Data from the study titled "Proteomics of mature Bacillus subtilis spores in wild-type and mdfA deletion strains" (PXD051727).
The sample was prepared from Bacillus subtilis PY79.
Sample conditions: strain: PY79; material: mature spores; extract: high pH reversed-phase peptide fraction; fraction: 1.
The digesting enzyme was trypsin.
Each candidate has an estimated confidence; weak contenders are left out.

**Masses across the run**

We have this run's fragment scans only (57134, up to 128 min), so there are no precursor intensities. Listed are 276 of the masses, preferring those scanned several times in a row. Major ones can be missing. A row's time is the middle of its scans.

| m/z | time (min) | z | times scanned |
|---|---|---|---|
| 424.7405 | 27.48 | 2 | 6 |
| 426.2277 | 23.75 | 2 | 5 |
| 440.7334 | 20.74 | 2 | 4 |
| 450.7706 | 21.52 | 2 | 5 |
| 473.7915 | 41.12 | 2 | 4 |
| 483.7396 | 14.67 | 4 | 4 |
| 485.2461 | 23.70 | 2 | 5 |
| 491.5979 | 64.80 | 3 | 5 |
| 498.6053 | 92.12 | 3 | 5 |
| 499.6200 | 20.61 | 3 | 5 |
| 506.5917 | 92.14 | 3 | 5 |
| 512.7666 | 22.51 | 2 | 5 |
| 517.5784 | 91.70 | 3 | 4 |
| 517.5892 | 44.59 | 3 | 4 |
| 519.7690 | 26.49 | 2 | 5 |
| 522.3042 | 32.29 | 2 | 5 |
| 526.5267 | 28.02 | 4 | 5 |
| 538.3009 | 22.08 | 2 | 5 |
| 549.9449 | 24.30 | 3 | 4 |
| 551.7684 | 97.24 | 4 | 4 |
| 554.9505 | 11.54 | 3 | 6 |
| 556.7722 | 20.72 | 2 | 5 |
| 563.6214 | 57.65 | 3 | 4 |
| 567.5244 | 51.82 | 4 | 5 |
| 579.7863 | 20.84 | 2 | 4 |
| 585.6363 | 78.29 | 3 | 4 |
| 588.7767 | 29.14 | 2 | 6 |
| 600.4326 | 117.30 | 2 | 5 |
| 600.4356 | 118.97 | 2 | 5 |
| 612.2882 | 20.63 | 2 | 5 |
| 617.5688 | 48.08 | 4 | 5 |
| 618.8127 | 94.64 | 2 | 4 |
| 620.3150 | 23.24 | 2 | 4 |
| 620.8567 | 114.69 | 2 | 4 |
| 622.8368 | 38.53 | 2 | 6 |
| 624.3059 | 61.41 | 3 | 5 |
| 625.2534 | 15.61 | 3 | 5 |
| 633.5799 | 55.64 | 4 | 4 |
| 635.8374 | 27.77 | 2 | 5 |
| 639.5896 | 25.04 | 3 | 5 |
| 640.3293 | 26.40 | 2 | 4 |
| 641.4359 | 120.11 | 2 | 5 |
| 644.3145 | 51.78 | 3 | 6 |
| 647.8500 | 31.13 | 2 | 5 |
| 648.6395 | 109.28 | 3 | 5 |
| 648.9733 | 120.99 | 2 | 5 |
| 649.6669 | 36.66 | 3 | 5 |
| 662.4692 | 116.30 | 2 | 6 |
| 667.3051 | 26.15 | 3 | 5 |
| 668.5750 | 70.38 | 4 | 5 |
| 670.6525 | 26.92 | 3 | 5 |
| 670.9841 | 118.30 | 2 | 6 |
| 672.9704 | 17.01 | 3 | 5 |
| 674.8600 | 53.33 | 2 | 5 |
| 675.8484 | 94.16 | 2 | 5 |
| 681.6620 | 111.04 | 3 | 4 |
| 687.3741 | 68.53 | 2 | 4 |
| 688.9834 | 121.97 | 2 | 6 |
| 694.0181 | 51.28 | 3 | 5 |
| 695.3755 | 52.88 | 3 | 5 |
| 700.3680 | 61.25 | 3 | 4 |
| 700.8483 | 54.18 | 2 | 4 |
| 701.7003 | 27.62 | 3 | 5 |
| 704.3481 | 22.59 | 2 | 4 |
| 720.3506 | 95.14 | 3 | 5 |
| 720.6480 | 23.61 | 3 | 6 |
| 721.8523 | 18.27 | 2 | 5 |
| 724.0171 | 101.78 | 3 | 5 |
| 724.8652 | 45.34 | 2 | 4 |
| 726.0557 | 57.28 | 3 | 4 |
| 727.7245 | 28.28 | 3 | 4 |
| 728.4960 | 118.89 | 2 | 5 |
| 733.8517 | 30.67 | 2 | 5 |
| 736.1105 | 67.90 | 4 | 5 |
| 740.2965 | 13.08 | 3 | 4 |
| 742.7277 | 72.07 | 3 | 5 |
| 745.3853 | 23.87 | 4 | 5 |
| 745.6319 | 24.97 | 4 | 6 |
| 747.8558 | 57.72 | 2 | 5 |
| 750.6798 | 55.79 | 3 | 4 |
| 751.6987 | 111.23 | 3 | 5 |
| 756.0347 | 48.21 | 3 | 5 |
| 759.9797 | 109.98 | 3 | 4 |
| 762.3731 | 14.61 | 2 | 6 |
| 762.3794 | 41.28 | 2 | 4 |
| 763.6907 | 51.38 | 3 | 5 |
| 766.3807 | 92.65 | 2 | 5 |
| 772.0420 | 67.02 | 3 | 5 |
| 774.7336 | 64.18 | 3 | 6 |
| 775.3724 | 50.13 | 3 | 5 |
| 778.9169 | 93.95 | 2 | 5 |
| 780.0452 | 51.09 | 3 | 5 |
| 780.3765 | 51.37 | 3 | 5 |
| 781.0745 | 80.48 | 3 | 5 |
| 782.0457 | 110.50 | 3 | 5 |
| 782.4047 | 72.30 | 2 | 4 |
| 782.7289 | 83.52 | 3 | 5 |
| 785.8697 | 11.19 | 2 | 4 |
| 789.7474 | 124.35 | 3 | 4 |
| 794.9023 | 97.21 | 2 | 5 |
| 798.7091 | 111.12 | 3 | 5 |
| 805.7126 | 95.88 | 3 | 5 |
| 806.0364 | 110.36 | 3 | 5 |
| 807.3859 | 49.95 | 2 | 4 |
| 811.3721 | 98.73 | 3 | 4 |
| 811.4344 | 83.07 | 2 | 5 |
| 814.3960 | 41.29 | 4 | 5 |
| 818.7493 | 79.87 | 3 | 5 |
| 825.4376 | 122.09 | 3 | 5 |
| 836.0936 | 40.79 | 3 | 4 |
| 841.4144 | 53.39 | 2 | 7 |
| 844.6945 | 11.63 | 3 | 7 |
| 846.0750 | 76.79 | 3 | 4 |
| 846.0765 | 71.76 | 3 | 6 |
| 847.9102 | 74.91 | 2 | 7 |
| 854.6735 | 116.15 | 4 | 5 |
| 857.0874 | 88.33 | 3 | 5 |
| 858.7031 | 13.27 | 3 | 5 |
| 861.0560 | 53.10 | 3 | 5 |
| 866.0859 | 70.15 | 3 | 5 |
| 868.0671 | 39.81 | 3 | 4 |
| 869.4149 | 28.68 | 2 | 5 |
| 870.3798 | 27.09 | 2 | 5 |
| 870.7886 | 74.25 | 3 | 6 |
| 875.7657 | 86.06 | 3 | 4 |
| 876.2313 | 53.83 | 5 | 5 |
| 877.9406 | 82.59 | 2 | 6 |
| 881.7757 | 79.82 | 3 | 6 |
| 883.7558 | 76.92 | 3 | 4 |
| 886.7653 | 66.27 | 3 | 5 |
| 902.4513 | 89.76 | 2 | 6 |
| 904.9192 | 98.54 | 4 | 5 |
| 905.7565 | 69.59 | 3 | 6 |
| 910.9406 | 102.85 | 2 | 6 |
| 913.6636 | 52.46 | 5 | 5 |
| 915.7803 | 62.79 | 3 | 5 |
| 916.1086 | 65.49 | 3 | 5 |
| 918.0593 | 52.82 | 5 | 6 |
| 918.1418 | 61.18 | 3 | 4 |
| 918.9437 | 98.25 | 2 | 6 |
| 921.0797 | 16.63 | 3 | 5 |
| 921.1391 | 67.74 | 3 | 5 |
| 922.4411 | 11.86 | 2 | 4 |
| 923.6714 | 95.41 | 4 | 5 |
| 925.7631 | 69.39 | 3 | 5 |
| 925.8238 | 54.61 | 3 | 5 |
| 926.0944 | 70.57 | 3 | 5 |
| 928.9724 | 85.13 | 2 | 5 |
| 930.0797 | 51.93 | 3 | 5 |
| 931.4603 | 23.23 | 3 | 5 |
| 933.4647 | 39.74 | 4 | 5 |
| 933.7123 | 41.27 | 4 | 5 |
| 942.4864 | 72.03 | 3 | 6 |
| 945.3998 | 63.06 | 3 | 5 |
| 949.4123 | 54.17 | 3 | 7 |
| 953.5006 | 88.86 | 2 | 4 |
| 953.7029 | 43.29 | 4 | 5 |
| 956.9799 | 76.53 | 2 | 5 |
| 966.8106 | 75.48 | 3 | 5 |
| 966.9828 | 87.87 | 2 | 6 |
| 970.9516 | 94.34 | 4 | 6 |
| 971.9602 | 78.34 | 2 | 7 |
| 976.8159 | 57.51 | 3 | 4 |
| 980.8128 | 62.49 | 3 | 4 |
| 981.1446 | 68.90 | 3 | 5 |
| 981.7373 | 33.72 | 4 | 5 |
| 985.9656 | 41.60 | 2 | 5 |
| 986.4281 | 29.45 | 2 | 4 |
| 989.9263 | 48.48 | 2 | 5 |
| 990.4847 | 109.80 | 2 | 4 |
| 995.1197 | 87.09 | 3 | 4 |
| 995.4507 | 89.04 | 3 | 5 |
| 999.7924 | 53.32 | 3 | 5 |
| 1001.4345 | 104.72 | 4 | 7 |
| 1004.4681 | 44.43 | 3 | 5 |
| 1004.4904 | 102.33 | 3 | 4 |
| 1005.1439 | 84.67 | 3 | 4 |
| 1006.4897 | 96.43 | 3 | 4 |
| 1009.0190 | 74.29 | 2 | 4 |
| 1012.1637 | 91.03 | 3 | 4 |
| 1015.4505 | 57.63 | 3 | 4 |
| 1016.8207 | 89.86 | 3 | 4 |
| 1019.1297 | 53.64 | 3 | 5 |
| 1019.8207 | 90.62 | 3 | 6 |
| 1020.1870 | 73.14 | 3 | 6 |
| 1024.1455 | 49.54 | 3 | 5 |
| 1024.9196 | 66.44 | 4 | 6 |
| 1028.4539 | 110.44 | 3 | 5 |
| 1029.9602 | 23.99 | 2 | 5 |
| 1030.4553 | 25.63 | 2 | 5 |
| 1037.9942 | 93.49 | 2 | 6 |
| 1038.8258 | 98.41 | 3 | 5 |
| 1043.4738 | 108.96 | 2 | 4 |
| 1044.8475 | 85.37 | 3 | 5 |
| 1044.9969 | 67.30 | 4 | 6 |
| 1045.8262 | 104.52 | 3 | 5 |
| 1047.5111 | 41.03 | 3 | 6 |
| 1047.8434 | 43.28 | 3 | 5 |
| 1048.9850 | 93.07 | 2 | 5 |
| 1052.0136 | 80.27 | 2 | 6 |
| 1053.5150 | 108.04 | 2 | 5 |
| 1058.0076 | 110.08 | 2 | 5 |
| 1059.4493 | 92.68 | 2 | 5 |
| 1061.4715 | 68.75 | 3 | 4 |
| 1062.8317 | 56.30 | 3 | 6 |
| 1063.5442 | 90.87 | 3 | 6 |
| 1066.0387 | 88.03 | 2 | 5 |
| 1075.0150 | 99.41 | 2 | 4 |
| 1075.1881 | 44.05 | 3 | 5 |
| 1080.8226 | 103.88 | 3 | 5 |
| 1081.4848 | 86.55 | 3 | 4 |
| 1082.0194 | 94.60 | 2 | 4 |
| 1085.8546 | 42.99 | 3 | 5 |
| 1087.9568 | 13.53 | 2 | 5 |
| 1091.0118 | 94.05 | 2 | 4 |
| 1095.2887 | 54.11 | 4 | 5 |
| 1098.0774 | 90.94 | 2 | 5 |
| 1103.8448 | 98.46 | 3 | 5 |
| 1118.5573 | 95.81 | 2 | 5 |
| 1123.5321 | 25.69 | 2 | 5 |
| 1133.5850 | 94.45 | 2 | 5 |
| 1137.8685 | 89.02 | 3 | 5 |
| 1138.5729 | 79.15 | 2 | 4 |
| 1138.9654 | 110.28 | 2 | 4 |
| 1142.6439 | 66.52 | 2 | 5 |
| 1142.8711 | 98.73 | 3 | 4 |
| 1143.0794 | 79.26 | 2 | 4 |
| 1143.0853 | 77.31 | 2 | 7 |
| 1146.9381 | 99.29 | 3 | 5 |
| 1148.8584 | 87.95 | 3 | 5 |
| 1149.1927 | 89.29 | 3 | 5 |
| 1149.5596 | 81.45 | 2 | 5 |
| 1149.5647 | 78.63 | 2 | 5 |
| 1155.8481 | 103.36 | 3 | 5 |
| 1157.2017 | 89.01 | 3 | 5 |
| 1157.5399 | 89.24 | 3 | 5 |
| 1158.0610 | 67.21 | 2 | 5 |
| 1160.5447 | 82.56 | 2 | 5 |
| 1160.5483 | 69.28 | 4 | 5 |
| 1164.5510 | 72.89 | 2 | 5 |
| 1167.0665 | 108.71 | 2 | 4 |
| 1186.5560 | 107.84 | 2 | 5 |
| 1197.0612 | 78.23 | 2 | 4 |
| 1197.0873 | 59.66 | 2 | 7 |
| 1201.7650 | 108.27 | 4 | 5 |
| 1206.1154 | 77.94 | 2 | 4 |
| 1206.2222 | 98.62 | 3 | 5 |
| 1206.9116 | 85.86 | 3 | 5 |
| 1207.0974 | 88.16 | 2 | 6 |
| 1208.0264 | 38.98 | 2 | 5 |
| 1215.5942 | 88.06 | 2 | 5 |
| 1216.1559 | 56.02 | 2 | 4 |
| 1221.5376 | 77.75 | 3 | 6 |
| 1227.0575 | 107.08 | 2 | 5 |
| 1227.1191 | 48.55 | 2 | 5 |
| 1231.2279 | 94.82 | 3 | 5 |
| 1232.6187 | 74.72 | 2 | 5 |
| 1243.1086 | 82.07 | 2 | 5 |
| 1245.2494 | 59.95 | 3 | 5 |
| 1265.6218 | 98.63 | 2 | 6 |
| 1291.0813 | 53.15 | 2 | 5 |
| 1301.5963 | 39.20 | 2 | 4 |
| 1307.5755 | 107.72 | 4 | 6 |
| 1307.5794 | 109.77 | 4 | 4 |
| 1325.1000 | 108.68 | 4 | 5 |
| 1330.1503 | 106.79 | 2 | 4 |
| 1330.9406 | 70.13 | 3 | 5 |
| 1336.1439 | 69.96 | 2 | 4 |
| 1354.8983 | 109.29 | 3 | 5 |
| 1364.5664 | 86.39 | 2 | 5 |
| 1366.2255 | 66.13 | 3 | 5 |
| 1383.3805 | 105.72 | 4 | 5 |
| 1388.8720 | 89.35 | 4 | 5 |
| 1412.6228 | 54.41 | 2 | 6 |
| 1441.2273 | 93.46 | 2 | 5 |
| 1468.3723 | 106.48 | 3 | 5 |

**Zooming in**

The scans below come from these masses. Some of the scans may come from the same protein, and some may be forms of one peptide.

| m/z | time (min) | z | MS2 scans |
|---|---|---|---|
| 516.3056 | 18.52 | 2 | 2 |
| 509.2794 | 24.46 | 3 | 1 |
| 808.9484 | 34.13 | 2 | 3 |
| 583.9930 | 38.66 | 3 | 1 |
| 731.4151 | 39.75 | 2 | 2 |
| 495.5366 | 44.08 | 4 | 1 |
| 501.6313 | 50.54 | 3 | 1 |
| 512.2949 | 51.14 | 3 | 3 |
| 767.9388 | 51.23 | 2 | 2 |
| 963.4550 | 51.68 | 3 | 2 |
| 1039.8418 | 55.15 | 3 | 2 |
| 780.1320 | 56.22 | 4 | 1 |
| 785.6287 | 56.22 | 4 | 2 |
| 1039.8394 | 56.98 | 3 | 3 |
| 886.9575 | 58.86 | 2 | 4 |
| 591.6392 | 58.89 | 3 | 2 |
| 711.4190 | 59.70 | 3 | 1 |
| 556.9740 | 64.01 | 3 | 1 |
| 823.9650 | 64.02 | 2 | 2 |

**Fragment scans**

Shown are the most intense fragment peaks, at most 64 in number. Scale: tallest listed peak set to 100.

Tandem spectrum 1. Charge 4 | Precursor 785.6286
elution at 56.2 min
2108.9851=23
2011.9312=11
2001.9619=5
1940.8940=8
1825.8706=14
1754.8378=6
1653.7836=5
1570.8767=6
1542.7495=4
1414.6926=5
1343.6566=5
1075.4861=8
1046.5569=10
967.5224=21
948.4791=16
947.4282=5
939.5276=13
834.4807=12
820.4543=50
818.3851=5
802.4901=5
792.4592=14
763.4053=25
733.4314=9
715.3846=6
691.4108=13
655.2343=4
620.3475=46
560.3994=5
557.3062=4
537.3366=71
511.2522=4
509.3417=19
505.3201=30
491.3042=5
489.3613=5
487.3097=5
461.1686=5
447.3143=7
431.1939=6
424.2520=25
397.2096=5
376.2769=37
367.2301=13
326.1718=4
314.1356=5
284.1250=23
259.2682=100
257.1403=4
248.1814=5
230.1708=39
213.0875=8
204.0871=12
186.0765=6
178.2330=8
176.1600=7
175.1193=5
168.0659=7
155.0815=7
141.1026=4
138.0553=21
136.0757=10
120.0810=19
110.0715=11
Annotated peaks: 537.3366 = b3; 820.4543 = b6; 620.3475 = y3; 230.1708 = cleaved tag; 376.2769 = y1; 505.3201 = y2; 424.2520 = b2; 2108.9851 = y18-CH4SO; 284.1250 = PGE internal; 967.5224 = b7; 509.3417 = a3; 120.0810 = immonium F; 792.4592 = a6; 1825.8706 = y15-CH4SO; 691.4108 = b5; 939.5276 = a7; 367.2301 = b1; 834.4807 = y5; 110.0715 = immonium H; 2011.9312 = y17-CH4SO; 1046.5569 = b8-H2O; 733.4314 = y4; 1940.8940 = y16-CH4SO; 155.0815 = PG internal; 1754.8378 = y14-CH4SO; 431.1939 = PGEF internal; 1653.7836 = y13-H2O; 397.2096 = LPGE internal; 487.3097 = y2-H2O; 1414.6926 = y11; 1343.6566 = y10; 1542.7495 = y12
Peptide: (+229.16)-HGLPGEFPADAM(+15.99)EQASSTPDTIDEK(+229.16) with a sodium ion in place of a proton (+21.982 Da) (unlocalised) - 90%
From: Ribonuclease R (rnr, O32231)

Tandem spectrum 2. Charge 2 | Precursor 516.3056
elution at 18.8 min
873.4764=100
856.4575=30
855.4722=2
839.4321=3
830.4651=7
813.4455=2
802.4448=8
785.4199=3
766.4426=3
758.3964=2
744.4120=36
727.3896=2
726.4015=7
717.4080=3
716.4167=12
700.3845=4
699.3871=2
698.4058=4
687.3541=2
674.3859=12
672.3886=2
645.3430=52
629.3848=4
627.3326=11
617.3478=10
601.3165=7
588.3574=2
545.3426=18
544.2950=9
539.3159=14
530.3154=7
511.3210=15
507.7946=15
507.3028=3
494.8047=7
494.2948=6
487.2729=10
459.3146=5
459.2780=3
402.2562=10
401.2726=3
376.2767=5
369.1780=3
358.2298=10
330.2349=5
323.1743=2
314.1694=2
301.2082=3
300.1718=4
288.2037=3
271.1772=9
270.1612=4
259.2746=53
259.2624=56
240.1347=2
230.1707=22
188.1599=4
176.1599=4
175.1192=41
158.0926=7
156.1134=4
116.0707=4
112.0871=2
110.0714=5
Annotated peaks: 645.3430 = b4; 175.1192 = y1; 744.4120 = b5; 230.1707 = cleaved tag; 545.3426 = y5; 507.7946 = parent-NH3 2+; 716.4167 = a5; 674.3859 = y6; 627.3326 = b4-H2O; 358.2298 = b1; 617.3478 = a4; 487.2729 = b2; 544.2950 = b3; 271.1772 = y2-NH3; 726.4015 = b5-H2O; 158.0926 = y1-NH3; 330.2349 = a1; 459.2780 = a2; 507.3028 = parent-H2O 2+; 288.2037 = y2; 112.0871 = immonium R-NH3; 727.3896 = b5-NH3
Peptide: (+229.16)-QEGTVIR - 99%
From: Ribonuclease R (rnr, O32231)

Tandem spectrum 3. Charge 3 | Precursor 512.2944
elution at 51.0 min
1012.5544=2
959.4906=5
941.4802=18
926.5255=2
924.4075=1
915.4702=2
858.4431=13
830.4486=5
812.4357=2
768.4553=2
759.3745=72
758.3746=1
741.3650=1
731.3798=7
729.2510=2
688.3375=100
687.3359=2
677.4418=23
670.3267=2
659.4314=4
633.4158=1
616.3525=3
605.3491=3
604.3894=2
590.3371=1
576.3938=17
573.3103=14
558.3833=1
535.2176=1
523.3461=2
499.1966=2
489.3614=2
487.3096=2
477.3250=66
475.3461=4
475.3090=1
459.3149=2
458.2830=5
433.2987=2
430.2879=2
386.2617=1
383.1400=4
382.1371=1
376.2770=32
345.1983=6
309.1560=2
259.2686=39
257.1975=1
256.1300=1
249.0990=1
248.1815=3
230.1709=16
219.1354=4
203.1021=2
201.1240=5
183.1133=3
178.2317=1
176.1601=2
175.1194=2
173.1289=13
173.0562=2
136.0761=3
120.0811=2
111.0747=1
Annotated peaks: 688.3375 = b4; 759.3745 = b5; 477.3250 = y2; 376.2770 = y1; 677.4418 = y4; 941.4802 = b7-H2O; 576.3938 = y3; 230.1709 = cleaved tag; 573.3103 = b3; 173.1289 = VT-CO internal; 858.4431 = b6; 731.3798 = a5; 345.1983 = b1; 830.4486 = a6; 959.4906 = b7; 458.2830 = b2; 201.1240 = VT internal; 659.4314 = y4-H2O; 183.1133 = VT-H2O internal; 670.3267 = b4-H2O; 430.2879 = a2; 459.3149 = y2-H2O; 558.3833 = y3-H2O; 741.3650 = b5-H2O
Peptide: (+229.16)-DLDDAVTVTK(+229.16) - 99%
From: Ribonuclease R (rnr, O32231)

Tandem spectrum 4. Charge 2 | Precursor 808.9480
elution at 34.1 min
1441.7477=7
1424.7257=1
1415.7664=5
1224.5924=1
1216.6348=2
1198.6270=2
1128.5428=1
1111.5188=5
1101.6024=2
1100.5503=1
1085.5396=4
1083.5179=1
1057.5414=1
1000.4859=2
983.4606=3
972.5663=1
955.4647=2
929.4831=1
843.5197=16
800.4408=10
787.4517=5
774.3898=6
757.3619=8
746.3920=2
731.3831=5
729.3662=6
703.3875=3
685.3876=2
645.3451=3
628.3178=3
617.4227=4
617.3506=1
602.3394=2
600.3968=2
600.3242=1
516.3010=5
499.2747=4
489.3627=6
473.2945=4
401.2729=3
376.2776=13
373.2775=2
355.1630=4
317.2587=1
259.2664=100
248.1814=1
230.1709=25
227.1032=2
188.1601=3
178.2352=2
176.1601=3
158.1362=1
Annotated peaks: 230.1709 = cleaved tag; 843.5197 = y5; 376.2776 = y1; 489.3627 = y2; 617.4227 = y3; 600.3968 = y3-NH3; 972.5663 = y6
Peptide: (+229.16)-EGDLEPEQLK(+229.16) selected as M+1 - 80%
From: Uncharacterized hydrolase YugF (yugF, O05235), if the peptide is right

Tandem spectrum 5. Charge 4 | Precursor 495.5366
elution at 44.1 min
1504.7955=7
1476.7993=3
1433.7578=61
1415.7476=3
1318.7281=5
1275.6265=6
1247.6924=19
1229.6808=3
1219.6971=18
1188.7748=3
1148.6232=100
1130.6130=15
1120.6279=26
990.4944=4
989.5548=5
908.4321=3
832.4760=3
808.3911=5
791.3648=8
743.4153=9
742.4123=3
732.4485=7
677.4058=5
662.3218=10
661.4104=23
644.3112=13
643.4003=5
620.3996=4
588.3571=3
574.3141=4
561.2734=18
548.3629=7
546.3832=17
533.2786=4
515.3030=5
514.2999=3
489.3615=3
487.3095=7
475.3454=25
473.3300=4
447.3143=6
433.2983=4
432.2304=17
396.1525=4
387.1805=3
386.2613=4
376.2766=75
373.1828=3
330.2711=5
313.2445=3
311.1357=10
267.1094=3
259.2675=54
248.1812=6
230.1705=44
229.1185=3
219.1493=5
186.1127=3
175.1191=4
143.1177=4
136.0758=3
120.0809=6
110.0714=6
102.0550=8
Annotated peaks: 1148.6232 = b6; 376.2766 = y1; 1433.7578 = b9; 230.1705 = cleaved tag; 1120.6279 = a6; 475.3454 = y2; 661.4104 = y4; 1247.6924 = b7; 1219.6971 = a7; 561.2734 = b3; 546.3832 = y3; 432.2304 = b2; 1130.6130 = b6-H2O; 644.3112 = b4-H2O; 662.3218 = b4; 791.3648 = b5; 102.0550 = immonium E; 732.4485 = y5; 1504.7955 = b10; 487.3095 = EK(+229.16) internal; 1318.7281 = b8; 643.4003 = y4-H2O; 533.2786 = a3; 588.3571 = TEK(+229.16) internal; 1188.7748 = y7; 1476.7993 = a10; 1415.7476 = b9-H2O; 1229.6808 = b7-H2O
Peptide: (+229.16)-SDETEK(+229.16)VADAVK(+229.16) - 99%
From: Phosphate acetyltransferase (pta, P39646)

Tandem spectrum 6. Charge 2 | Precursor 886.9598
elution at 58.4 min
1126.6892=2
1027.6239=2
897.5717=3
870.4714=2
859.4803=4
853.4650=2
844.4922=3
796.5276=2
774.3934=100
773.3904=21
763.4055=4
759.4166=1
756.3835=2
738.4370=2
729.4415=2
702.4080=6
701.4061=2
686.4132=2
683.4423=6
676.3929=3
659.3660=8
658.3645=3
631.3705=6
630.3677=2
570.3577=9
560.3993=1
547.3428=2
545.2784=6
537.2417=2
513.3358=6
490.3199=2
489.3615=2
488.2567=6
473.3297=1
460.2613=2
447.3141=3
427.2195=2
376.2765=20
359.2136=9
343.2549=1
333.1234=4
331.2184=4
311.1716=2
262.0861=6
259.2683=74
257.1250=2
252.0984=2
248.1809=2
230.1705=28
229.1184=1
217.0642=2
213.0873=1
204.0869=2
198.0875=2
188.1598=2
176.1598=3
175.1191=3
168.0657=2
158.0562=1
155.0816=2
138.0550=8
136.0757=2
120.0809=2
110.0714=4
Annotated peaks: 230.1705 = cleaved tag; 376.2765 = y1; 570.3577 = y3; 683.4423 = y4; 262.0861 = b2; 513.3358 = y2; 333.1234 = b3; 110.0714 = immonium H; 897.5717 = y6; 796.5276 = y5; 198.0875 = b2-CH4SO
Peptide: M(+15.99)NAEGEVETILGHK(+229.16) - 90%
From: Ribonuclease R (rnr, O32231)

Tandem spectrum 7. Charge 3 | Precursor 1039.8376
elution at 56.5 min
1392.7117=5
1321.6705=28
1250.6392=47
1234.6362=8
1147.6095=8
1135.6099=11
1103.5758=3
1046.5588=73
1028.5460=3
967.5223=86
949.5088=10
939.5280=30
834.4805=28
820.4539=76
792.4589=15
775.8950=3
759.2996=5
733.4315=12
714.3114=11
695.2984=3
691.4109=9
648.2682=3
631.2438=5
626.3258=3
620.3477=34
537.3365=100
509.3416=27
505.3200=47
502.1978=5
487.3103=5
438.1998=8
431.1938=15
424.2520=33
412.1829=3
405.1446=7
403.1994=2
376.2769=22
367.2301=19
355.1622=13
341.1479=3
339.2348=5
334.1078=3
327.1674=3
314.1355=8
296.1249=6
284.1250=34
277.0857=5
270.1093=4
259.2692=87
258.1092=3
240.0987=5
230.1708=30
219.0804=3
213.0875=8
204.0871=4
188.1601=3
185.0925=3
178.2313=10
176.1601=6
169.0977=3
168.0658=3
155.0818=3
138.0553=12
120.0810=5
Relative to scan 1, the neutral mass is about 21.99 Da lighter. Shared peaks include that scan's b5, b6, b7, y1, y2, y3, y4 and y5. Moved by the same mass: that scan's y11 to 1392.7117.
Annotated peaks: 537.3365 = b3; 967.5223 = b7; 820.4539 = b6; 1046.5588 = y7; 1250.6392 = b10; 505.3200 = y2; 284.1250 = PGE internal; 620.3477 = y3; 424.2520 = b2; 939.5280 = a7; 230.1708 = cleaved tag; 1321.6705 = b11; 834.4805 = y5; 509.3416 = a3; 376.2769 = y1; 367.2301 = b1; 792.4589 = a6; 431.1938 = PGEF internal; 355.1622 = PADA internal; 733.4315 = y4; 1135.6099 = b9; 949.5088 = y6; 691.4109 = b5; 213.0875 = PD internal; 1147.6095 = y8; 1234.6362 = y9; 314.1355 = TPD internal; 405.1446 = M(+15.99)EQ internal; 296.1249 = TPD-H2O internal; 1392.7117 = y11; 631.2438 = PADAM(+15.99)E internal; 120.0810 = immonium F; 339.2348 = a1; 240.0987 = EQ-H2O internal; 277.0857 = M(+15.99)E internal; 487.3103 = y2-H2O; 502.1978 = PADAM(+15.99) internal; 334.1078 = DAM(+15.99) internal; 169.0977 = PA internal; 155.0818 = PG internal; 185.0925 = PD-CO internal; 258.1092 = EQ internal; 1028.5460 = y7-H2O; 219.0804 = AM(+15.99) internal
Peptide: (+229.16)-HGLPGEFPADAM(+15.99)EQASSTPDTIDEK(+229.16) - 99%
From: Ribonuclease R (rnr, O32231)

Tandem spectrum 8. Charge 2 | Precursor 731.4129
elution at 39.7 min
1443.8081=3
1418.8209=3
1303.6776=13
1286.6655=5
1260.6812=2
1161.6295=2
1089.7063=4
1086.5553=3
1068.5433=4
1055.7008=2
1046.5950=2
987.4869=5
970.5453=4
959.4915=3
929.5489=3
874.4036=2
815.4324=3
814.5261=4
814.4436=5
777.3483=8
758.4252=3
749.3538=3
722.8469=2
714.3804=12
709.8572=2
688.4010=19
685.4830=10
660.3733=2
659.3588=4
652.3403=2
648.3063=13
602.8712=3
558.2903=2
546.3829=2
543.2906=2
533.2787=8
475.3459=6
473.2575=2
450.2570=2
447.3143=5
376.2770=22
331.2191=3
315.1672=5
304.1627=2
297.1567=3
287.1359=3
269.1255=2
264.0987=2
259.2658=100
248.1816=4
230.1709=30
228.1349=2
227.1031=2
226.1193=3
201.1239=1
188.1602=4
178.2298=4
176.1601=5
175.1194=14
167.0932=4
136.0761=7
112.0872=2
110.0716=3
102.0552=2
Annotated peaks: 230.1709 = cleaved tag; 376.2770 = y1; 475.3459 = y2; 987.4869 = b7; 1068.5433 = b8-H2O; 959.4915 = a7; 1086.5553 = b8; 874.4036 = b6; 1046.5950 = y7; 102.0552 = immonium E
Peptide: (+229.16)-GEDTQNLVK(+229.16) - 30%
From: Uncharacterized protein YrkD (yrkD, P54431), if the peptide is right

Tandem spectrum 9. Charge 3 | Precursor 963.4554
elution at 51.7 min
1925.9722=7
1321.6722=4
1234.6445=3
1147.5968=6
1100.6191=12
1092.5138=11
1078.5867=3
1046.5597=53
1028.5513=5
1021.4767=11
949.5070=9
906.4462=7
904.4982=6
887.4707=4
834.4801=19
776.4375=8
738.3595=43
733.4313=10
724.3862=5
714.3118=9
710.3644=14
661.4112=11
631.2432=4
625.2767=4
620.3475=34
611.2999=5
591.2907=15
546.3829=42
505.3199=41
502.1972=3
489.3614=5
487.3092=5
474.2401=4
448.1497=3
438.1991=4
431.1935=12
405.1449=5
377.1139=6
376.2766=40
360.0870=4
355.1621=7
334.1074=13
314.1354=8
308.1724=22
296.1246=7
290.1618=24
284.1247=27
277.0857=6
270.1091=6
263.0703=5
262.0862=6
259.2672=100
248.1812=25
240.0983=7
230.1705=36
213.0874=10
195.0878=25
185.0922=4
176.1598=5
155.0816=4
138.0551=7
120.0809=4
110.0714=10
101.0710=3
Against scan 7, the neutral mass is about 229.15 Da lighter. The peaks in common include scan 7's y1, y2, y3, y4, y5, y6, y7 and y9. Moved by the same mass: scan 7's b7 to 738.3595, b9 to 906.4462, b10 to 1021.4767, b11 to 1092.5138.
Annotated peaks: 1046.5597 = y7; 738.3595 = b7; 505.3199 = y2; 376.2766 = y1; 230.1705 = cleaved tag; 620.3475 = y3; 284.1247 = PGE internal; 195.0878 = b2; 290.1618 = b3-H2O; 308.1724 = b3; 834.4801 = y5; 591.2907 = b6; 710.3644 = a7; 334.1074 = DAM(+15.99) internal; 431.1935 = PGEF internal; 1092.5138 = b11; 1021.4767 = b10; 733.4313 = y4; 213.0874 = PD internal; 110.0714 = immonium H; 949.5070 = y6; 314.1354 = TPD internal; 355.1621 = PADA internal; 906.4462 = b9; 296.1246 = TPD-H2O internal; 277.0857 = M(+15.99)E internal; 405.1449 = M(+15.99)EQ internal; 1028.5513 = y7-H2O; 487.3092 = y2-H2O; 1321.6722 = y10; 155.0816 = PG internal; 631.2432 = PADAM(+15.99)E internal; 120.0809 = immonium F; 185.0922 = PD-CO internal; 502.1972 = PADAM(+15.99) internal; 101.0710 = immonium Q; 1234.6445 = y9
Peptide: HGLPGEFPADAM(+15.99)EQASSTPDTIDEK(+229.16) - 99%
From: Ribonuclease R (rnr, O32231)

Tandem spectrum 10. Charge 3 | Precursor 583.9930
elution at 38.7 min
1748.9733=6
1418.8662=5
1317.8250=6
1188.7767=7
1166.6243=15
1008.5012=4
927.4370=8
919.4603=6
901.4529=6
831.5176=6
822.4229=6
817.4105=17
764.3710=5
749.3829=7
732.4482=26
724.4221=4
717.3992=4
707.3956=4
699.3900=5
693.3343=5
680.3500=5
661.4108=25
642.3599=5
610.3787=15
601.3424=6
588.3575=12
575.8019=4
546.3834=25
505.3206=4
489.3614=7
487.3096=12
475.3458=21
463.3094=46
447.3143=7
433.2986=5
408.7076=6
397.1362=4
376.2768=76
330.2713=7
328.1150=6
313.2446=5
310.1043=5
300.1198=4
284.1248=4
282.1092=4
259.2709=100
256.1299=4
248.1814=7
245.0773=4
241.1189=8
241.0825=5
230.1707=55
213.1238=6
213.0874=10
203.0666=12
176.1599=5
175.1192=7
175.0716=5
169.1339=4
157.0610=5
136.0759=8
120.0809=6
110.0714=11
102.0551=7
Compared with scan 5, the neutral mass is about 229.16 Da lighter. Recurring here: scan 5's y1, y2, y3, y4, y5 and y7. Shifted by that mass: scan 5's b2 to 203.0666, b6 to 919.4603.
Annotated peaks: 376.2768 = y1; 230.1707 = cleaved tag; 732.4482 = y5; 661.4108 = y4; 546.3834 = y3; 475.3458 = y2; 588.3575 = TEK(+229.16) internal; 203.0666 = b2; 1188.7767 = y7; 102.0551 = immonium E; 919.4603 = b6; 1317.8250 = y8; 831.5176 = y6; 901.4529 = b6-H2O; 175.0716 = a2; 1418.8662 = y9; 717.3992 = ETEK(+229.16) internal
Peptide: SDETEK(+229.16)VADAVK(+229.16) - 99%
From: Phosphate acetyltransferase (pta, P39646)

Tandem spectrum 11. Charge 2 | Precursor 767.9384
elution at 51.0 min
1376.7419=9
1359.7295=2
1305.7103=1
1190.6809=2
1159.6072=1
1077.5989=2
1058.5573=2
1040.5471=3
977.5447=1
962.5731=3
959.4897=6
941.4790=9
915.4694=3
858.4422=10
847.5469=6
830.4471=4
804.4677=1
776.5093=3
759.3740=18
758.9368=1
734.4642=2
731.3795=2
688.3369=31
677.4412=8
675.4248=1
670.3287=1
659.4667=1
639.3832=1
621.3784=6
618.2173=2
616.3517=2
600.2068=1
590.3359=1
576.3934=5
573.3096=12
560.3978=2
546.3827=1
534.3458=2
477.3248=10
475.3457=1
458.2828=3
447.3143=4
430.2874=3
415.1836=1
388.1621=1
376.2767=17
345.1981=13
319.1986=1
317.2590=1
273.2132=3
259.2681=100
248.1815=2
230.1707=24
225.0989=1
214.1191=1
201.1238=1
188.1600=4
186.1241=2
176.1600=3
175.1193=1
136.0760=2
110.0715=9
Same neutral mass as scan 3, in a different charge state and at about the same time. The peaks in common include scan 3's b4, b5, b6, b7, y1, y2, y3 and y4.
Annotated peaks: 688.3369 = b4; 230.1707 = cleaved tag; 759.3740 = b5; 376.2767 = y1; 345.1981 = b1; 573.3096 = b3; 477.3248 = y2; 858.4422 = b6; 941.4790 = b7-H2O; 677.4412 = y4; 959.4897 = b7; 847.5469 = y6; 576.3934 = y3; 830.4471 = a6; 458.2828 = b2; 962.5731 = y7; 776.5093 = y5; 430.2874 = a2; 1040.5471 = b8-H2O; 1077.5989 = y8; 1058.5573 = b8; 1190.6809 = y9; 731.3795 = a5; 201.1238 = VT internal; 415.1836 = LDDA internal; 1159.6072 = b9; 758.9368 = parent-H2O 2+; 670.3287 = b4-H2O
Peptide: (+229.16)-DLDDAVTVTK(+229.16) - 99%
From: Ribonuclease R (rnr, O32231)

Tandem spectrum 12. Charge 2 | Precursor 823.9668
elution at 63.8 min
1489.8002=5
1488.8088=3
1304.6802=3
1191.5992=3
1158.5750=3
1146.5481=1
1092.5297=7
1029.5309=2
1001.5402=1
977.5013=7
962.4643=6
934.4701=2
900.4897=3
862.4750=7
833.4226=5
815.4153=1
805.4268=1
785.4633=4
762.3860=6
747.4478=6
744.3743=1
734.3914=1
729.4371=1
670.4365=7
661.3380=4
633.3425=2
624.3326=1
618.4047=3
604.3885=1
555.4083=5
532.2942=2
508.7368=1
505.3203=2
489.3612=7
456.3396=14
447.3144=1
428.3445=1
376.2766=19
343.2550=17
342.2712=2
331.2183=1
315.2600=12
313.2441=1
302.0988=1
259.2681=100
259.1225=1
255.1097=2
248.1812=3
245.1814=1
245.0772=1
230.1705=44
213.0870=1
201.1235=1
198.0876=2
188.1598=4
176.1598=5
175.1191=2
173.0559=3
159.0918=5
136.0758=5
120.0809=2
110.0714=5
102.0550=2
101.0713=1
Annotated peaks: 230.1705 = cleaved tag; 376.2766 = y1; 343.2550 = b1; 456.3396 = b2; 315.2600 = a1; 670.4365 = b4; 977.5013 = y6; 862.4750 = y5; 1092.5297 = y7; 489.3612 = y2; 747.4478 = y4; 555.4083 = b3; 785.4633 = b5; 1304.6802 = y9; 900.4897 = b6; 1158.5750 = b8; 1191.5992 = y8; 618.4047 = y3; 102.0550 = immonium E; 1029.5309 = b7; 729.4371 = y4-H2O; 428.3445 = a2; 1001.5402 = a7
Peptide: (+229.16)-ILVDDDEELK(+229.16) - 99%
From: Ribonuclease R (rnr, O32231)

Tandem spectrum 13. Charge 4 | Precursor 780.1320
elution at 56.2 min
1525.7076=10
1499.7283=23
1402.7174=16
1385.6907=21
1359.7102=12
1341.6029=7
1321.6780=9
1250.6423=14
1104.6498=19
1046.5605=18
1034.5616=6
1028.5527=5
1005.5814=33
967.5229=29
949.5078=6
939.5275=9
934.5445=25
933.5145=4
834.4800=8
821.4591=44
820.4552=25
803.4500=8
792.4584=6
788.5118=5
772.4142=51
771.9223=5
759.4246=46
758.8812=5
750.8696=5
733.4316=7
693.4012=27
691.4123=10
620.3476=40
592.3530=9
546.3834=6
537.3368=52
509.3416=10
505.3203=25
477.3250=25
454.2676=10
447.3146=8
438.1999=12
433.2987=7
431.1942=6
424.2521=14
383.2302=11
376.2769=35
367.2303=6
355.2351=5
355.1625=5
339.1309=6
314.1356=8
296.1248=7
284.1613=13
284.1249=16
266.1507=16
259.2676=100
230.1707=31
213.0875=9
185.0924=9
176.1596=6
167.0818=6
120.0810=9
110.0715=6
Same neutral mass as scan 7, at another charge and at about the same time. Recurring here: scan 7's b11, y1, y2, y3, y4, y5, y6 and y7.
Annotated peaks: 537.3368 = b3; 620.3476 = y3; 376.2769 = y1; 230.1707 = cleaved tag; 967.5229 = b7; 505.3203 = y2; 820.4552 = b6; 1046.5605 = y7; 284.1249 = PGE internal; 1250.6423 = b10; 424.2521 = b2; 509.3416 = a3; 691.4123 = b5; 1321.6780 = b11; 120.0810 = immonium F; 939.5275 = a7; 834.4800 = y5; 314.1356 = TPD internal; 296.1248 = TPD-H2O internal; 733.4316 = y4; 431.1942 = PGEF internal; 792.4584 = a6; 949.5078 = y6; 367.2303 = b1; 110.0715 = immonium H; 355.1625 = PADA internal; 1028.5527 = y7-H2O
Peptide: (+229.16)-HGLPGEFPADAM(+15.99)EQASSTPDTIDEK(+229.16) - 99%
From: Ribonuclease R (rnr, O32231)

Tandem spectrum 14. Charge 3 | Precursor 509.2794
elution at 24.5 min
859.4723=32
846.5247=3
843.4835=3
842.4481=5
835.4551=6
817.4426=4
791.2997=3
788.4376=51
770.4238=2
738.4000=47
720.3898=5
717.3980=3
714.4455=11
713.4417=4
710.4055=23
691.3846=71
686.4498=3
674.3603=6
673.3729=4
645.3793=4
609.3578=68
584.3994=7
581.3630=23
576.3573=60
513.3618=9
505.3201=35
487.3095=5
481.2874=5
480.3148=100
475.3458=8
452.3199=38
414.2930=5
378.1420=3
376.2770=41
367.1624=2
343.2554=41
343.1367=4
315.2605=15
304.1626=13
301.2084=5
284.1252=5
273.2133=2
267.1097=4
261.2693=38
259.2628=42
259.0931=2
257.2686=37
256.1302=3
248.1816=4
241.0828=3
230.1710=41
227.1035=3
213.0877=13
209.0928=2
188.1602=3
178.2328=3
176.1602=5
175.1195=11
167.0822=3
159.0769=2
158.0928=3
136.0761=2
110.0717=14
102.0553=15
Annotated peaks: 480.3148 = b2; 691.3846 = y4; 609.3578 = b3; 576.3573 = y3; 788.4376 = y5; 738.4000 = b4; 230.1710 = cleaved tag; 343.2554 = b1; 376.2770 = y1; 452.3199 = a2; 505.3201 = y2; 710.4055 = a4; 581.3630 = a3; 102.0553 = immonium E; 315.2605 = a1; 110.0717 = immonium H; 213.0877 = PN(+0.98) internal; 835.4551 = b5; 674.3603 = y4-NH3; 487.3095 = y2-H2O; 284.1252 = PN(+0.98)A internal; 720.3898 = b4-H2O; 267.1097 = HE internal; 817.4426 = b5-H2O; 673.3729 = y4-H2O; 227.1035 = EP internal; 241.0828 = EE-H2O internal; 770.4238 = y5-H2O; 259.0931 = EE internal; 209.0928 = EP-H2O internal
Peptide: (+229.16)-IHEEPN(+0.98)AEK(+229.16) - 99%
From: Ribonuclease R (rnr, O32231)

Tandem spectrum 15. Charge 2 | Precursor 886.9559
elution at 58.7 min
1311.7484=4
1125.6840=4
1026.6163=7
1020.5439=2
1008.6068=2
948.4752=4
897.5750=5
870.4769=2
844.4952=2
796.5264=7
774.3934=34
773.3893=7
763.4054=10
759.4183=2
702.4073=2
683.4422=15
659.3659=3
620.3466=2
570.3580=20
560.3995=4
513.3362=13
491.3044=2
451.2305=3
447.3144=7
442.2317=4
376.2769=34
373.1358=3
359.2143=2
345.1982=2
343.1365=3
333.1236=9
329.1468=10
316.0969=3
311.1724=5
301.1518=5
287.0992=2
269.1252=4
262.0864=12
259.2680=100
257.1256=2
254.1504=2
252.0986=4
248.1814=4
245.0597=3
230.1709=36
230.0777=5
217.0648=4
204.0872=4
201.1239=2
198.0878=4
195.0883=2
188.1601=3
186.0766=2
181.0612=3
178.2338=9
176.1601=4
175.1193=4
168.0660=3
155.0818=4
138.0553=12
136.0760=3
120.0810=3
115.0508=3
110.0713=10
Same precursor as scan 6 and at about the same time. Shared peaks include that scan's b2, b3, y1, y2, y3, y4, y5 and y6.
Annotated peaks: 230.1709 = cleaved tag; 376.2769 = y1; 570.3580 = y3; 683.4422 = y4; 513.3362 = y2; 262.0864 = b2; 110.0713 = immonium H; 333.1236 = b3; 1026.6163 = y7; 796.5264 = y5; 897.5750 = y6; 269.1252 = b3-CH4SO; 198.0878 = b2-CH4SO; 1311.7484 = y10; 1125.6840 = y8; 316.0969 = b3-NH3; 245.0597 = b2-NH3; 1008.6068 = y7-H2O
Peptide: M(+15.99)NAEGEVETILGHK(+229.16) - 99%
From: Ribonuclease R (rnr, O32231)

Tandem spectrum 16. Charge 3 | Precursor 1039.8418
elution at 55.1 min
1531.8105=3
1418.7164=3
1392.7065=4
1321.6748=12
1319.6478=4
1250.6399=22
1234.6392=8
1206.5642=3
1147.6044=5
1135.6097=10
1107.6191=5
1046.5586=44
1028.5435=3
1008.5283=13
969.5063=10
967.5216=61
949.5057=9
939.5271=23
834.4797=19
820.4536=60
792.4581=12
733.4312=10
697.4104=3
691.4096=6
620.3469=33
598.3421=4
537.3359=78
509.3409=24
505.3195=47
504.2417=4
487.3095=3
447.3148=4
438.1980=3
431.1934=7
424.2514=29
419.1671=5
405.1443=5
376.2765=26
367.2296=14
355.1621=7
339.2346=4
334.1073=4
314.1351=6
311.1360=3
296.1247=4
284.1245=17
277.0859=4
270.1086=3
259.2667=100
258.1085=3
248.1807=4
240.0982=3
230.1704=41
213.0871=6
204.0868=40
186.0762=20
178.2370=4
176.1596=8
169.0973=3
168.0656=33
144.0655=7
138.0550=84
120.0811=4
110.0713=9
Same neutral mass as scan 13, at another charge. The peaks in common include scan 13's b11, y1, y2, y3, y4, y5, y6 and y7.
Annotated peaks: 537.3359 = b3; 967.5216 = b7; 820.4536 = b6; 505.3195 = y2; 1046.5586 = y7; 230.1704 = cleaved tag; 620.3469 = y3; 424.2514 = b2; 376.2765 = y1; 509.3409 = a3; 939.5271 = a7; 1250.6399 = b10; 834.4797 = y5; 284.1245 = PGE internal; 367.2296 = b1; 1321.6748 = b11; 792.4581 = a6; 1135.6097 = b9; 733.4312 = y4; 949.5057 = y6; 110.0713 = immonium H; 1234.6392 = y9; 431.1934 = PGEF internal; 355.1621 = PADA internal; 691.4096 = b5; 314.1351 = TPD internal; 213.0871 = PD internal; 1107.6191 = a9; 1147.6044 = y8; 405.1443 = M(+15.99)EQ internal; 120.0811 = immonium F; 334.1073 = DAM(+15.99) internal; 296.1247 = TPD-H2O internal; 1392.7065 = y11; 339.2346 = a1; 277.0859 = M(+15.99)E internal; 240.0982 = EQ-H2O internal; 1028.5435 = y7-H2O; 487.3095 = y2-H2O; 169.0973 = PA internal; 258.1085 = EQ internal
Peptide: (+229.16)-HGLPGEFPADAM(+15.99)EQASSTPDTIDEK(+229.16) - 99%
From: Ribonuclease R (rnr, O32231)

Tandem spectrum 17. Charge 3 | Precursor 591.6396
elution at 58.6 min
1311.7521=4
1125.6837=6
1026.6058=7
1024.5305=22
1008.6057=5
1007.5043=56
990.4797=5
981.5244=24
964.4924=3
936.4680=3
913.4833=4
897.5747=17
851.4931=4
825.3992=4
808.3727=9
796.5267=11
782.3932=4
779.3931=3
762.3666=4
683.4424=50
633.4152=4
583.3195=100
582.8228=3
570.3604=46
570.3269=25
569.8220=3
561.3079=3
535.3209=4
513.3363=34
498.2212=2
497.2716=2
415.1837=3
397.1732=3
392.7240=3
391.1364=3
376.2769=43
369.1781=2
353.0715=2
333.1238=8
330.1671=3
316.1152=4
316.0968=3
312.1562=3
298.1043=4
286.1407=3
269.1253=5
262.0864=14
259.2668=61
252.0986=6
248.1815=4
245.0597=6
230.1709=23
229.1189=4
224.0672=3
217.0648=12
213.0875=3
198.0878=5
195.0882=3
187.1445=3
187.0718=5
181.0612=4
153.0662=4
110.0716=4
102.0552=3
The same neutral mass as scan 15, in a different charge state and at about the same time. Shared peaks include that scan's y1, y2, y3, y4, y5, y6, y8 and y10.
Annotated peaks: 683.4424 = y4; 570.3604 = y3; 376.2769 = y1; 513.3363 = y2; 230.1709 = cleaved tag; 897.5747 = y6; 262.0864 = b2; 796.5267 = y5; 333.1238 = b3; 1125.6837 = y8; 245.0597 = b2-NH3; 1008.6057 = y7-H2O; 198.0878 = b2-CH4SO; 269.1253 = b3-CH4SO; 316.1152 = EGE internal; 110.0716 = immonium H; 1311.7521 = y10; 298.1043 = EGE-H2O internal; 102.0552 = immonium E; 286.1407 = GEV internal; 312.1562 = VET-H2O internal; 330.1671 = VET internal; 316.0968 = b3-NH3; 415.1837 = EGEV internal
Peptide: M(+15.99)NAEGEVETILGHK(+229.16) - 99%
From: Ribonuclease R (rnr, O32231)

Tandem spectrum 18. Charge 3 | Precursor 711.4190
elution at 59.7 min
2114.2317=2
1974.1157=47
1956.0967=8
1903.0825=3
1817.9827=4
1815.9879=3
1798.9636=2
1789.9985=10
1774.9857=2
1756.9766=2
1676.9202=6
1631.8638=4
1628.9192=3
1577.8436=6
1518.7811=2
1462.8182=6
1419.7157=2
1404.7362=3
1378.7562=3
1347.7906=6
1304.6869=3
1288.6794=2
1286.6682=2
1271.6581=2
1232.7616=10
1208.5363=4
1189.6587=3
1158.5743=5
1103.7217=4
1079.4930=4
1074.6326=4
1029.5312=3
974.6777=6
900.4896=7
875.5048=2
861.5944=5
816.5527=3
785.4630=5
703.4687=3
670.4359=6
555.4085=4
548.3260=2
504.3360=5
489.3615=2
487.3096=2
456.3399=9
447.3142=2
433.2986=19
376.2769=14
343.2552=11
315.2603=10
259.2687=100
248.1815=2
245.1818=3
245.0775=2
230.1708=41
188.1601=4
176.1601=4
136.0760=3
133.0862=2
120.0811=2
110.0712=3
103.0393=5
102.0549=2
Against scan 12, the neutral mass is about 485.32 Da heavier. Shared peaks include that scan's b2, b3, b4, b5, b6, b7, b8 and y1. Shifted by that mass: scan 12's y2 to 974.6777 (y4 here), y3 to 1103.7217 (y5 here), y4 to 1232.7616 (y6 here), y5 to 1347.7906 (y7 here), y6 to 1462.8182 (y8 here).
Annotated peaks: 230.1708 = cleaved tag; 376.2769 = y1; 343.2552 = b1; 1789.9985 = y11; 315.2603 = a1; 1232.7616 = y6; 456.3399 = b2; 900.4896 = b6; 1462.8182 = y8; 1347.7906 = y7; 1676.9202 = y10; 670.4359 = b4; 974.6777 = y4; 1577.8436 = y9; 785.4630 = b5; 504.3360 = y2; 861.5944 = y3; 1158.5743 = b8; 555.4085 = b3; 1103.7217 = y5; 1029.5312 = b7; 1628.9192 = b10; 1756.9766 = b11; 1271.6581 = b9; 102.0549 = immonium E; 487.3096 = y2-NH3
Peptide: (+229.16)-ILVDDDEELK(+229.16)QK(+229.16) - 99%
From: Ribonuclease R (rnr, O32231)

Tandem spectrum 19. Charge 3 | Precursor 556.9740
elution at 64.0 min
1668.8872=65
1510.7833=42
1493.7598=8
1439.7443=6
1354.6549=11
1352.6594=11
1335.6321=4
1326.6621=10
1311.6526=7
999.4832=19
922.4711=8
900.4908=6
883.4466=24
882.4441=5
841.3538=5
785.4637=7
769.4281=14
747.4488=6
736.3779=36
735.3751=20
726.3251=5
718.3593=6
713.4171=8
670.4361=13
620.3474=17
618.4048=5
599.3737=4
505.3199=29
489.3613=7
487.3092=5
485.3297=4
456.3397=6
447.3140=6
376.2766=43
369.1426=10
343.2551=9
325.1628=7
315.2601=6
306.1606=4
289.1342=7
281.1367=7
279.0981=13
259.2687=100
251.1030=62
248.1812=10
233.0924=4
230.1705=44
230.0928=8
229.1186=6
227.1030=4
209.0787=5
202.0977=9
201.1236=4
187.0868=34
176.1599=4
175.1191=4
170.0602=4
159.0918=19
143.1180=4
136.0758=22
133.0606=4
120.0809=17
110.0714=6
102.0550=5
Annotated peaks: 230.1705 = cleaved tag; 376.2766 = y1; 999.4832 = y6; 670.4361 = b4; 1326.6621 = y9; 343.2551 = b1; 922.4711 = b6; 489.3613 = y2; 456.3397 = b2; 315.2601 = a1; 747.4488 = y4; 102.0550 = immonium E; 618.4048 = y3
Peptide: (+229.16)-ILVDDDEELK(+229.16) with a sodium ion in place of a proton (+21.982 Da); the site is not settled - 40%
From: Ribonuclease R (rnr, O32231), if the peptide is right

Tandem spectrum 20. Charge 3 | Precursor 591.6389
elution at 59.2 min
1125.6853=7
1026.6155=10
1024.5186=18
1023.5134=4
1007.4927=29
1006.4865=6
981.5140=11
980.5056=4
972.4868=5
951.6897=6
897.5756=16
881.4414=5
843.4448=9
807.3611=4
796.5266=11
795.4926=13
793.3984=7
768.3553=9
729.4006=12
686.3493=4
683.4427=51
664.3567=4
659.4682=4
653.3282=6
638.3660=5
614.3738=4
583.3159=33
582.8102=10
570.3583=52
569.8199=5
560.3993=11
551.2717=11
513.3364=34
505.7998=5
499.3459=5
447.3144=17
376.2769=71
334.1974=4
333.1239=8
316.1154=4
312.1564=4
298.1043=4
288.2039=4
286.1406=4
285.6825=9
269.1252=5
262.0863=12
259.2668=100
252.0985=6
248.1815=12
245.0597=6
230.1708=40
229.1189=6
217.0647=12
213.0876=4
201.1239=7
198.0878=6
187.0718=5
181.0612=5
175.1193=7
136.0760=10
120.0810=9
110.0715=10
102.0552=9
Same precursor as scan 17. Recurring here: that scan's b3, y1, y2, y3, y4, y5, y6 and y8.
Annotated peaks: 376.2769 = y1; 570.3583 = y3; 683.4427 = y4; 230.1708 = cleaved tag; 513.3364 = y2; 897.5756 = y6; 262.0863 = b2; 796.5266 = y5; 1026.6155 = y7; 110.0715 = immonium H; 285.6825 = y3 2+; 102.0552 = immonium E; 333.1239 = b3; 1125.6853 = y8; 198.0878 = b2-CH4SO; 245.0597 = b2-NH3; 269.1252 = b3-CH4SO; 316.1154 = EGE internal; 298.1043 = EGE-H2O internal; 286.1406 = GEV internal
Peptide: M(+15.99)NAEGEVETILGHK(+229.16) - 99%
From: Ribonuclease R (rnr, O32231)

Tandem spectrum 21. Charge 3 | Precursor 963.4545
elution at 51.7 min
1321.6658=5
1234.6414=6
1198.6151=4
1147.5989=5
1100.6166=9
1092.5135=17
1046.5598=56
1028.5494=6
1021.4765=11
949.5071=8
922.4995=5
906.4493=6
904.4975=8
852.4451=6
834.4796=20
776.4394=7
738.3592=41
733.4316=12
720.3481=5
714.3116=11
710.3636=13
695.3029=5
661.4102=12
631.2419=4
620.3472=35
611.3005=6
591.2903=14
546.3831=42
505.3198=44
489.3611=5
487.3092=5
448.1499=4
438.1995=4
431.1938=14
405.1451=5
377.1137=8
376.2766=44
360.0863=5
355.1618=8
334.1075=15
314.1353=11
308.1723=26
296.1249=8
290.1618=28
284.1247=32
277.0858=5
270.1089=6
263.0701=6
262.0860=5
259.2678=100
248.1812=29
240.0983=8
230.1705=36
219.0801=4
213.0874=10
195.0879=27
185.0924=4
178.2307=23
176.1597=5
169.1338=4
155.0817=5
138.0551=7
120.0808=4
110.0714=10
The same precursor as scan 9 and at about the same time. The peaks in common include scan 9's y2, y3, y4, y5, y6, y7, y9 and y10.
Annotated peaks: 1046.5598 = y7; 505.3198 = y2; 376.2766 = y1; 738.3592 = b7; 230.1705 = cleaved tag; 620.3472 = y3; 284.1247 = PGE internal; 290.1618 = b3-H2O; 195.0879 = b2; 308.1723 = b3; 834.4796 = y5; 1092.5135 = b11; 334.1075 = DAM(+15.99) internal; 591.2903 = b6; 431.1938 = PGEF internal; 710.3636 = a7; 733.4316 = y4; 1021.4765 = b10; 314.1353 = TPD internal; 213.0874 = PD internal; 110.0714 = immonium H; 949.5071 = y6; 355.1618 = PADA internal; 296.1249 = TPD-H2O internal; 1234.6414 = y9; 906.4493 = b9; 1028.5494 = y7-H2O; 1147.5989 = y8; 487.3092 = y2-H2O; 277.0858 = M(+15.99)E internal; 1321.6658 = y10; 405.1451 = M(+15.99)EQ internal; 155.0817 = PG internal; 720.3481 = b7-H2O; 631.2419 = PADAM(+15.99)E internal; 219.0801 = AM(+15.99) internal; 120.0808 = immonium F; 185.0924 = PD-CO internal
Peptide: HGLPGEFPADAM(+15.99)EQASSTPDTIDEK(+229.16) - 99%
From: Ribonuclease R (rnr, O32231)

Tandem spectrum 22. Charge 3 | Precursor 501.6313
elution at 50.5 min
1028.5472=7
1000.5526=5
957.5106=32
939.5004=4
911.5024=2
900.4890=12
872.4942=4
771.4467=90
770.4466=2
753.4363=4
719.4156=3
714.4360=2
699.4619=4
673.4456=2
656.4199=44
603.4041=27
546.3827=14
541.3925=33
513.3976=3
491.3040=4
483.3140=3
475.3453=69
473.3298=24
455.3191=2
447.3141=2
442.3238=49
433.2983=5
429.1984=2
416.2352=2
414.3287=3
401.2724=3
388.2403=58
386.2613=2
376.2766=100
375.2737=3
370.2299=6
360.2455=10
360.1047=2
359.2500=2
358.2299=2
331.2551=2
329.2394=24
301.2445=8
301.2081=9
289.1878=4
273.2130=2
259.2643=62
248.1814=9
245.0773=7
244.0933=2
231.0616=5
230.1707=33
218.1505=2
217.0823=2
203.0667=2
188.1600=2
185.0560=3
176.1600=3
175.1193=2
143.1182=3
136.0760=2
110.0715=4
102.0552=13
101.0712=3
Annotated peaks: 376.2766 = y1; 771.4467 = b5; 475.3453 = y2; 442.3238 = b2; 656.4199 = b4; 541.3925 = b3; 230.1707 = cleaved tag; 957.5106 = b7; 603.4041 = y4; 329.2394 = b1; 546.3827 = y3; 102.0552 = immonium E; 900.4890 = b6; 301.2445 = a1; 1028.5472 = b8; 245.0773 = DE internal; 1000.5526 = a8; 231.0616 = DD internal; 872.4942 = a6; 939.5004 = b7-H2O; 753.4363 = b5-H2O; 414.3287 = a2; 513.3976 = a3; 217.0823 = DE-CO internal; 714.4360 = y5-H2O; 360.1047 = DDE internal; 203.0667 = DD-CO internal; 359.2500 = y1-NH3
Peptide: (+229.16)-VLVDDEGAVK(+229.16) - 99%
From: Ribonuclease R (rnr, O32231)

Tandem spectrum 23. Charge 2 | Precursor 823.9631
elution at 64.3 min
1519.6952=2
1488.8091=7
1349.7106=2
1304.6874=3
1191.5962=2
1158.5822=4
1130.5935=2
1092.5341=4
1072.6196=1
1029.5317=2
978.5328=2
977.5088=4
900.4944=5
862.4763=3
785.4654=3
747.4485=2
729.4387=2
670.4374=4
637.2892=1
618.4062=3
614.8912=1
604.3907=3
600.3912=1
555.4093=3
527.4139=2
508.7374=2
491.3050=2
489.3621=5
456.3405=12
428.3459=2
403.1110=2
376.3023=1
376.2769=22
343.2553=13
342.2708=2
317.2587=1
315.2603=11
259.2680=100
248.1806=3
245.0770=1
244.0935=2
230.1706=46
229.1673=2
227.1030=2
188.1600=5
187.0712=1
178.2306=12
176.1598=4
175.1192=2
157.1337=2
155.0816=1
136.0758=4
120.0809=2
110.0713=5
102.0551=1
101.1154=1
The same precursor as scan 12. The peaks in common include that scan's y2, y3, y4, y5, y6, y7, y8 and y9.
Annotated peaks: 230.1706 = cleaved tag; 376.2769 = y1; 343.2553 = b1; 456.3405 = b2; 315.2603 = a1; 900.4944 = b6; 489.3621 = y2; 977.5088 = y6; 1158.5822 = b8; 670.4374 = b4; 1092.5341 = y7; 862.4763 = y5; 785.4654 = b5; 618.4062 = y3; 555.4093 = b3; 1304.6874 = y9; 747.4485 = y4; 1029.5317 = b7; 1191.5962 = y8; 729.4387 = y4-H2O; 428.3459 = a2; 527.4139 = a3; 600.3912 = y3-H2O; 102.0551 = immonium E
Peptide: (+229.16)-ILVDDDEELK(+229.16) - 99%
From: Ribonuclease R (rnr, O32231)

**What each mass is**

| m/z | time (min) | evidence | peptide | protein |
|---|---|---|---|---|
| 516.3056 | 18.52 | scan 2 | (+229.16)-QEGTVIR | rnr |
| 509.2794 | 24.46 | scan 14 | (+229.16)-IHEEPN(+0.98)AEK(+229.16) | rnr |
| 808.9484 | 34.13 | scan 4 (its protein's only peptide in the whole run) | (+229.16)-EGDLEPEQLK(+229.16) selected as M+1 (uncertain) | yugF, if the peptide is right (rests on one peptide) |
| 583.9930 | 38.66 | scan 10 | SDETEK(+229.16)VADAVK(+229.16) | pta |
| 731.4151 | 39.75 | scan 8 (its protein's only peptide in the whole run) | (+229.16)-GEDTQNLVK(+229.16) (only a guess) | yrkD, if the peptide is right (rests on one peptide) |
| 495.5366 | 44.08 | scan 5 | (+229.16)-SDETEK(+229.16)VADAVK(+229.16) | pta |
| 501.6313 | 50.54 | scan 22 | (+229.16)-VLVDDEGAVK(+229.16) | rnr |
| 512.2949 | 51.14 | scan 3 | (+229.16)-DLDDAVTVTK(+229.16) | rnr |
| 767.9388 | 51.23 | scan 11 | (+229.16)-DLDDAVTVTK(+229.16) | rnr |
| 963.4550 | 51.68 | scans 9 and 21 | HGLPGEFPADAM(+15.99)EQASSTPDTIDEK(+229.16) | rnr |
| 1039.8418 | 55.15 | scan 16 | (+229.16)-HGLPGEFPADAM(+15.99)EQASSTPDTIDEK(+229.16) | rnr |
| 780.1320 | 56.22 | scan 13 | (+229.16)-HGLPGEFPADAM(+15.99)EQASSTPDTIDEK(+229.16) | rnr |
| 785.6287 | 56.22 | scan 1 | (+229.16)-HGLPGEFPADAM(+15.99)EQASSTPDTIDEK(+229.16) and a sodium ion in place of a proton (+21.982 Da), position not fixed by the fragments | rnr |
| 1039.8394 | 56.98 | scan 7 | (+229.16)-HGLPGEFPADAM(+15.99)EQASSTPDTIDEK(+229.16) | rnr |
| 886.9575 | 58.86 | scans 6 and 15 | M(+15.99)NAEGEVETILGHK(+229.16) | rnr |
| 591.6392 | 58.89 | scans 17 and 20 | M(+15.99)NAEGEVETILGHK(+229.16) | rnr |
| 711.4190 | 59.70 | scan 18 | (+229.16)-ILVDDDEELK(+229.16)QK(+229.16) | rnr |
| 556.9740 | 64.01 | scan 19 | (+229.16)-ILVDDDEELK(+229.16) plus a sodium ion in place of a proton (+21.982 Da), site not determined (only a guess) | rnr, if the peptide is right |
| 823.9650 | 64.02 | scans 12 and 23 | (+229.16)-ILVDDDEELK(+229.16) | rnr |

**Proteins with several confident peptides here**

- Scans 1, 2, 3, 6, 7, 9, 11, 12, 13, 14, 15, 16, 17, 18, 20, 21, 22 and 23: 8 peptides of Ribonuclease R (rnr, O32231). These scans cover residues 125-131, 192-205, 219-243, 266-275, 377-388, 425-434 and 474-482 of its 779 residues. Scan 19 may belong here too.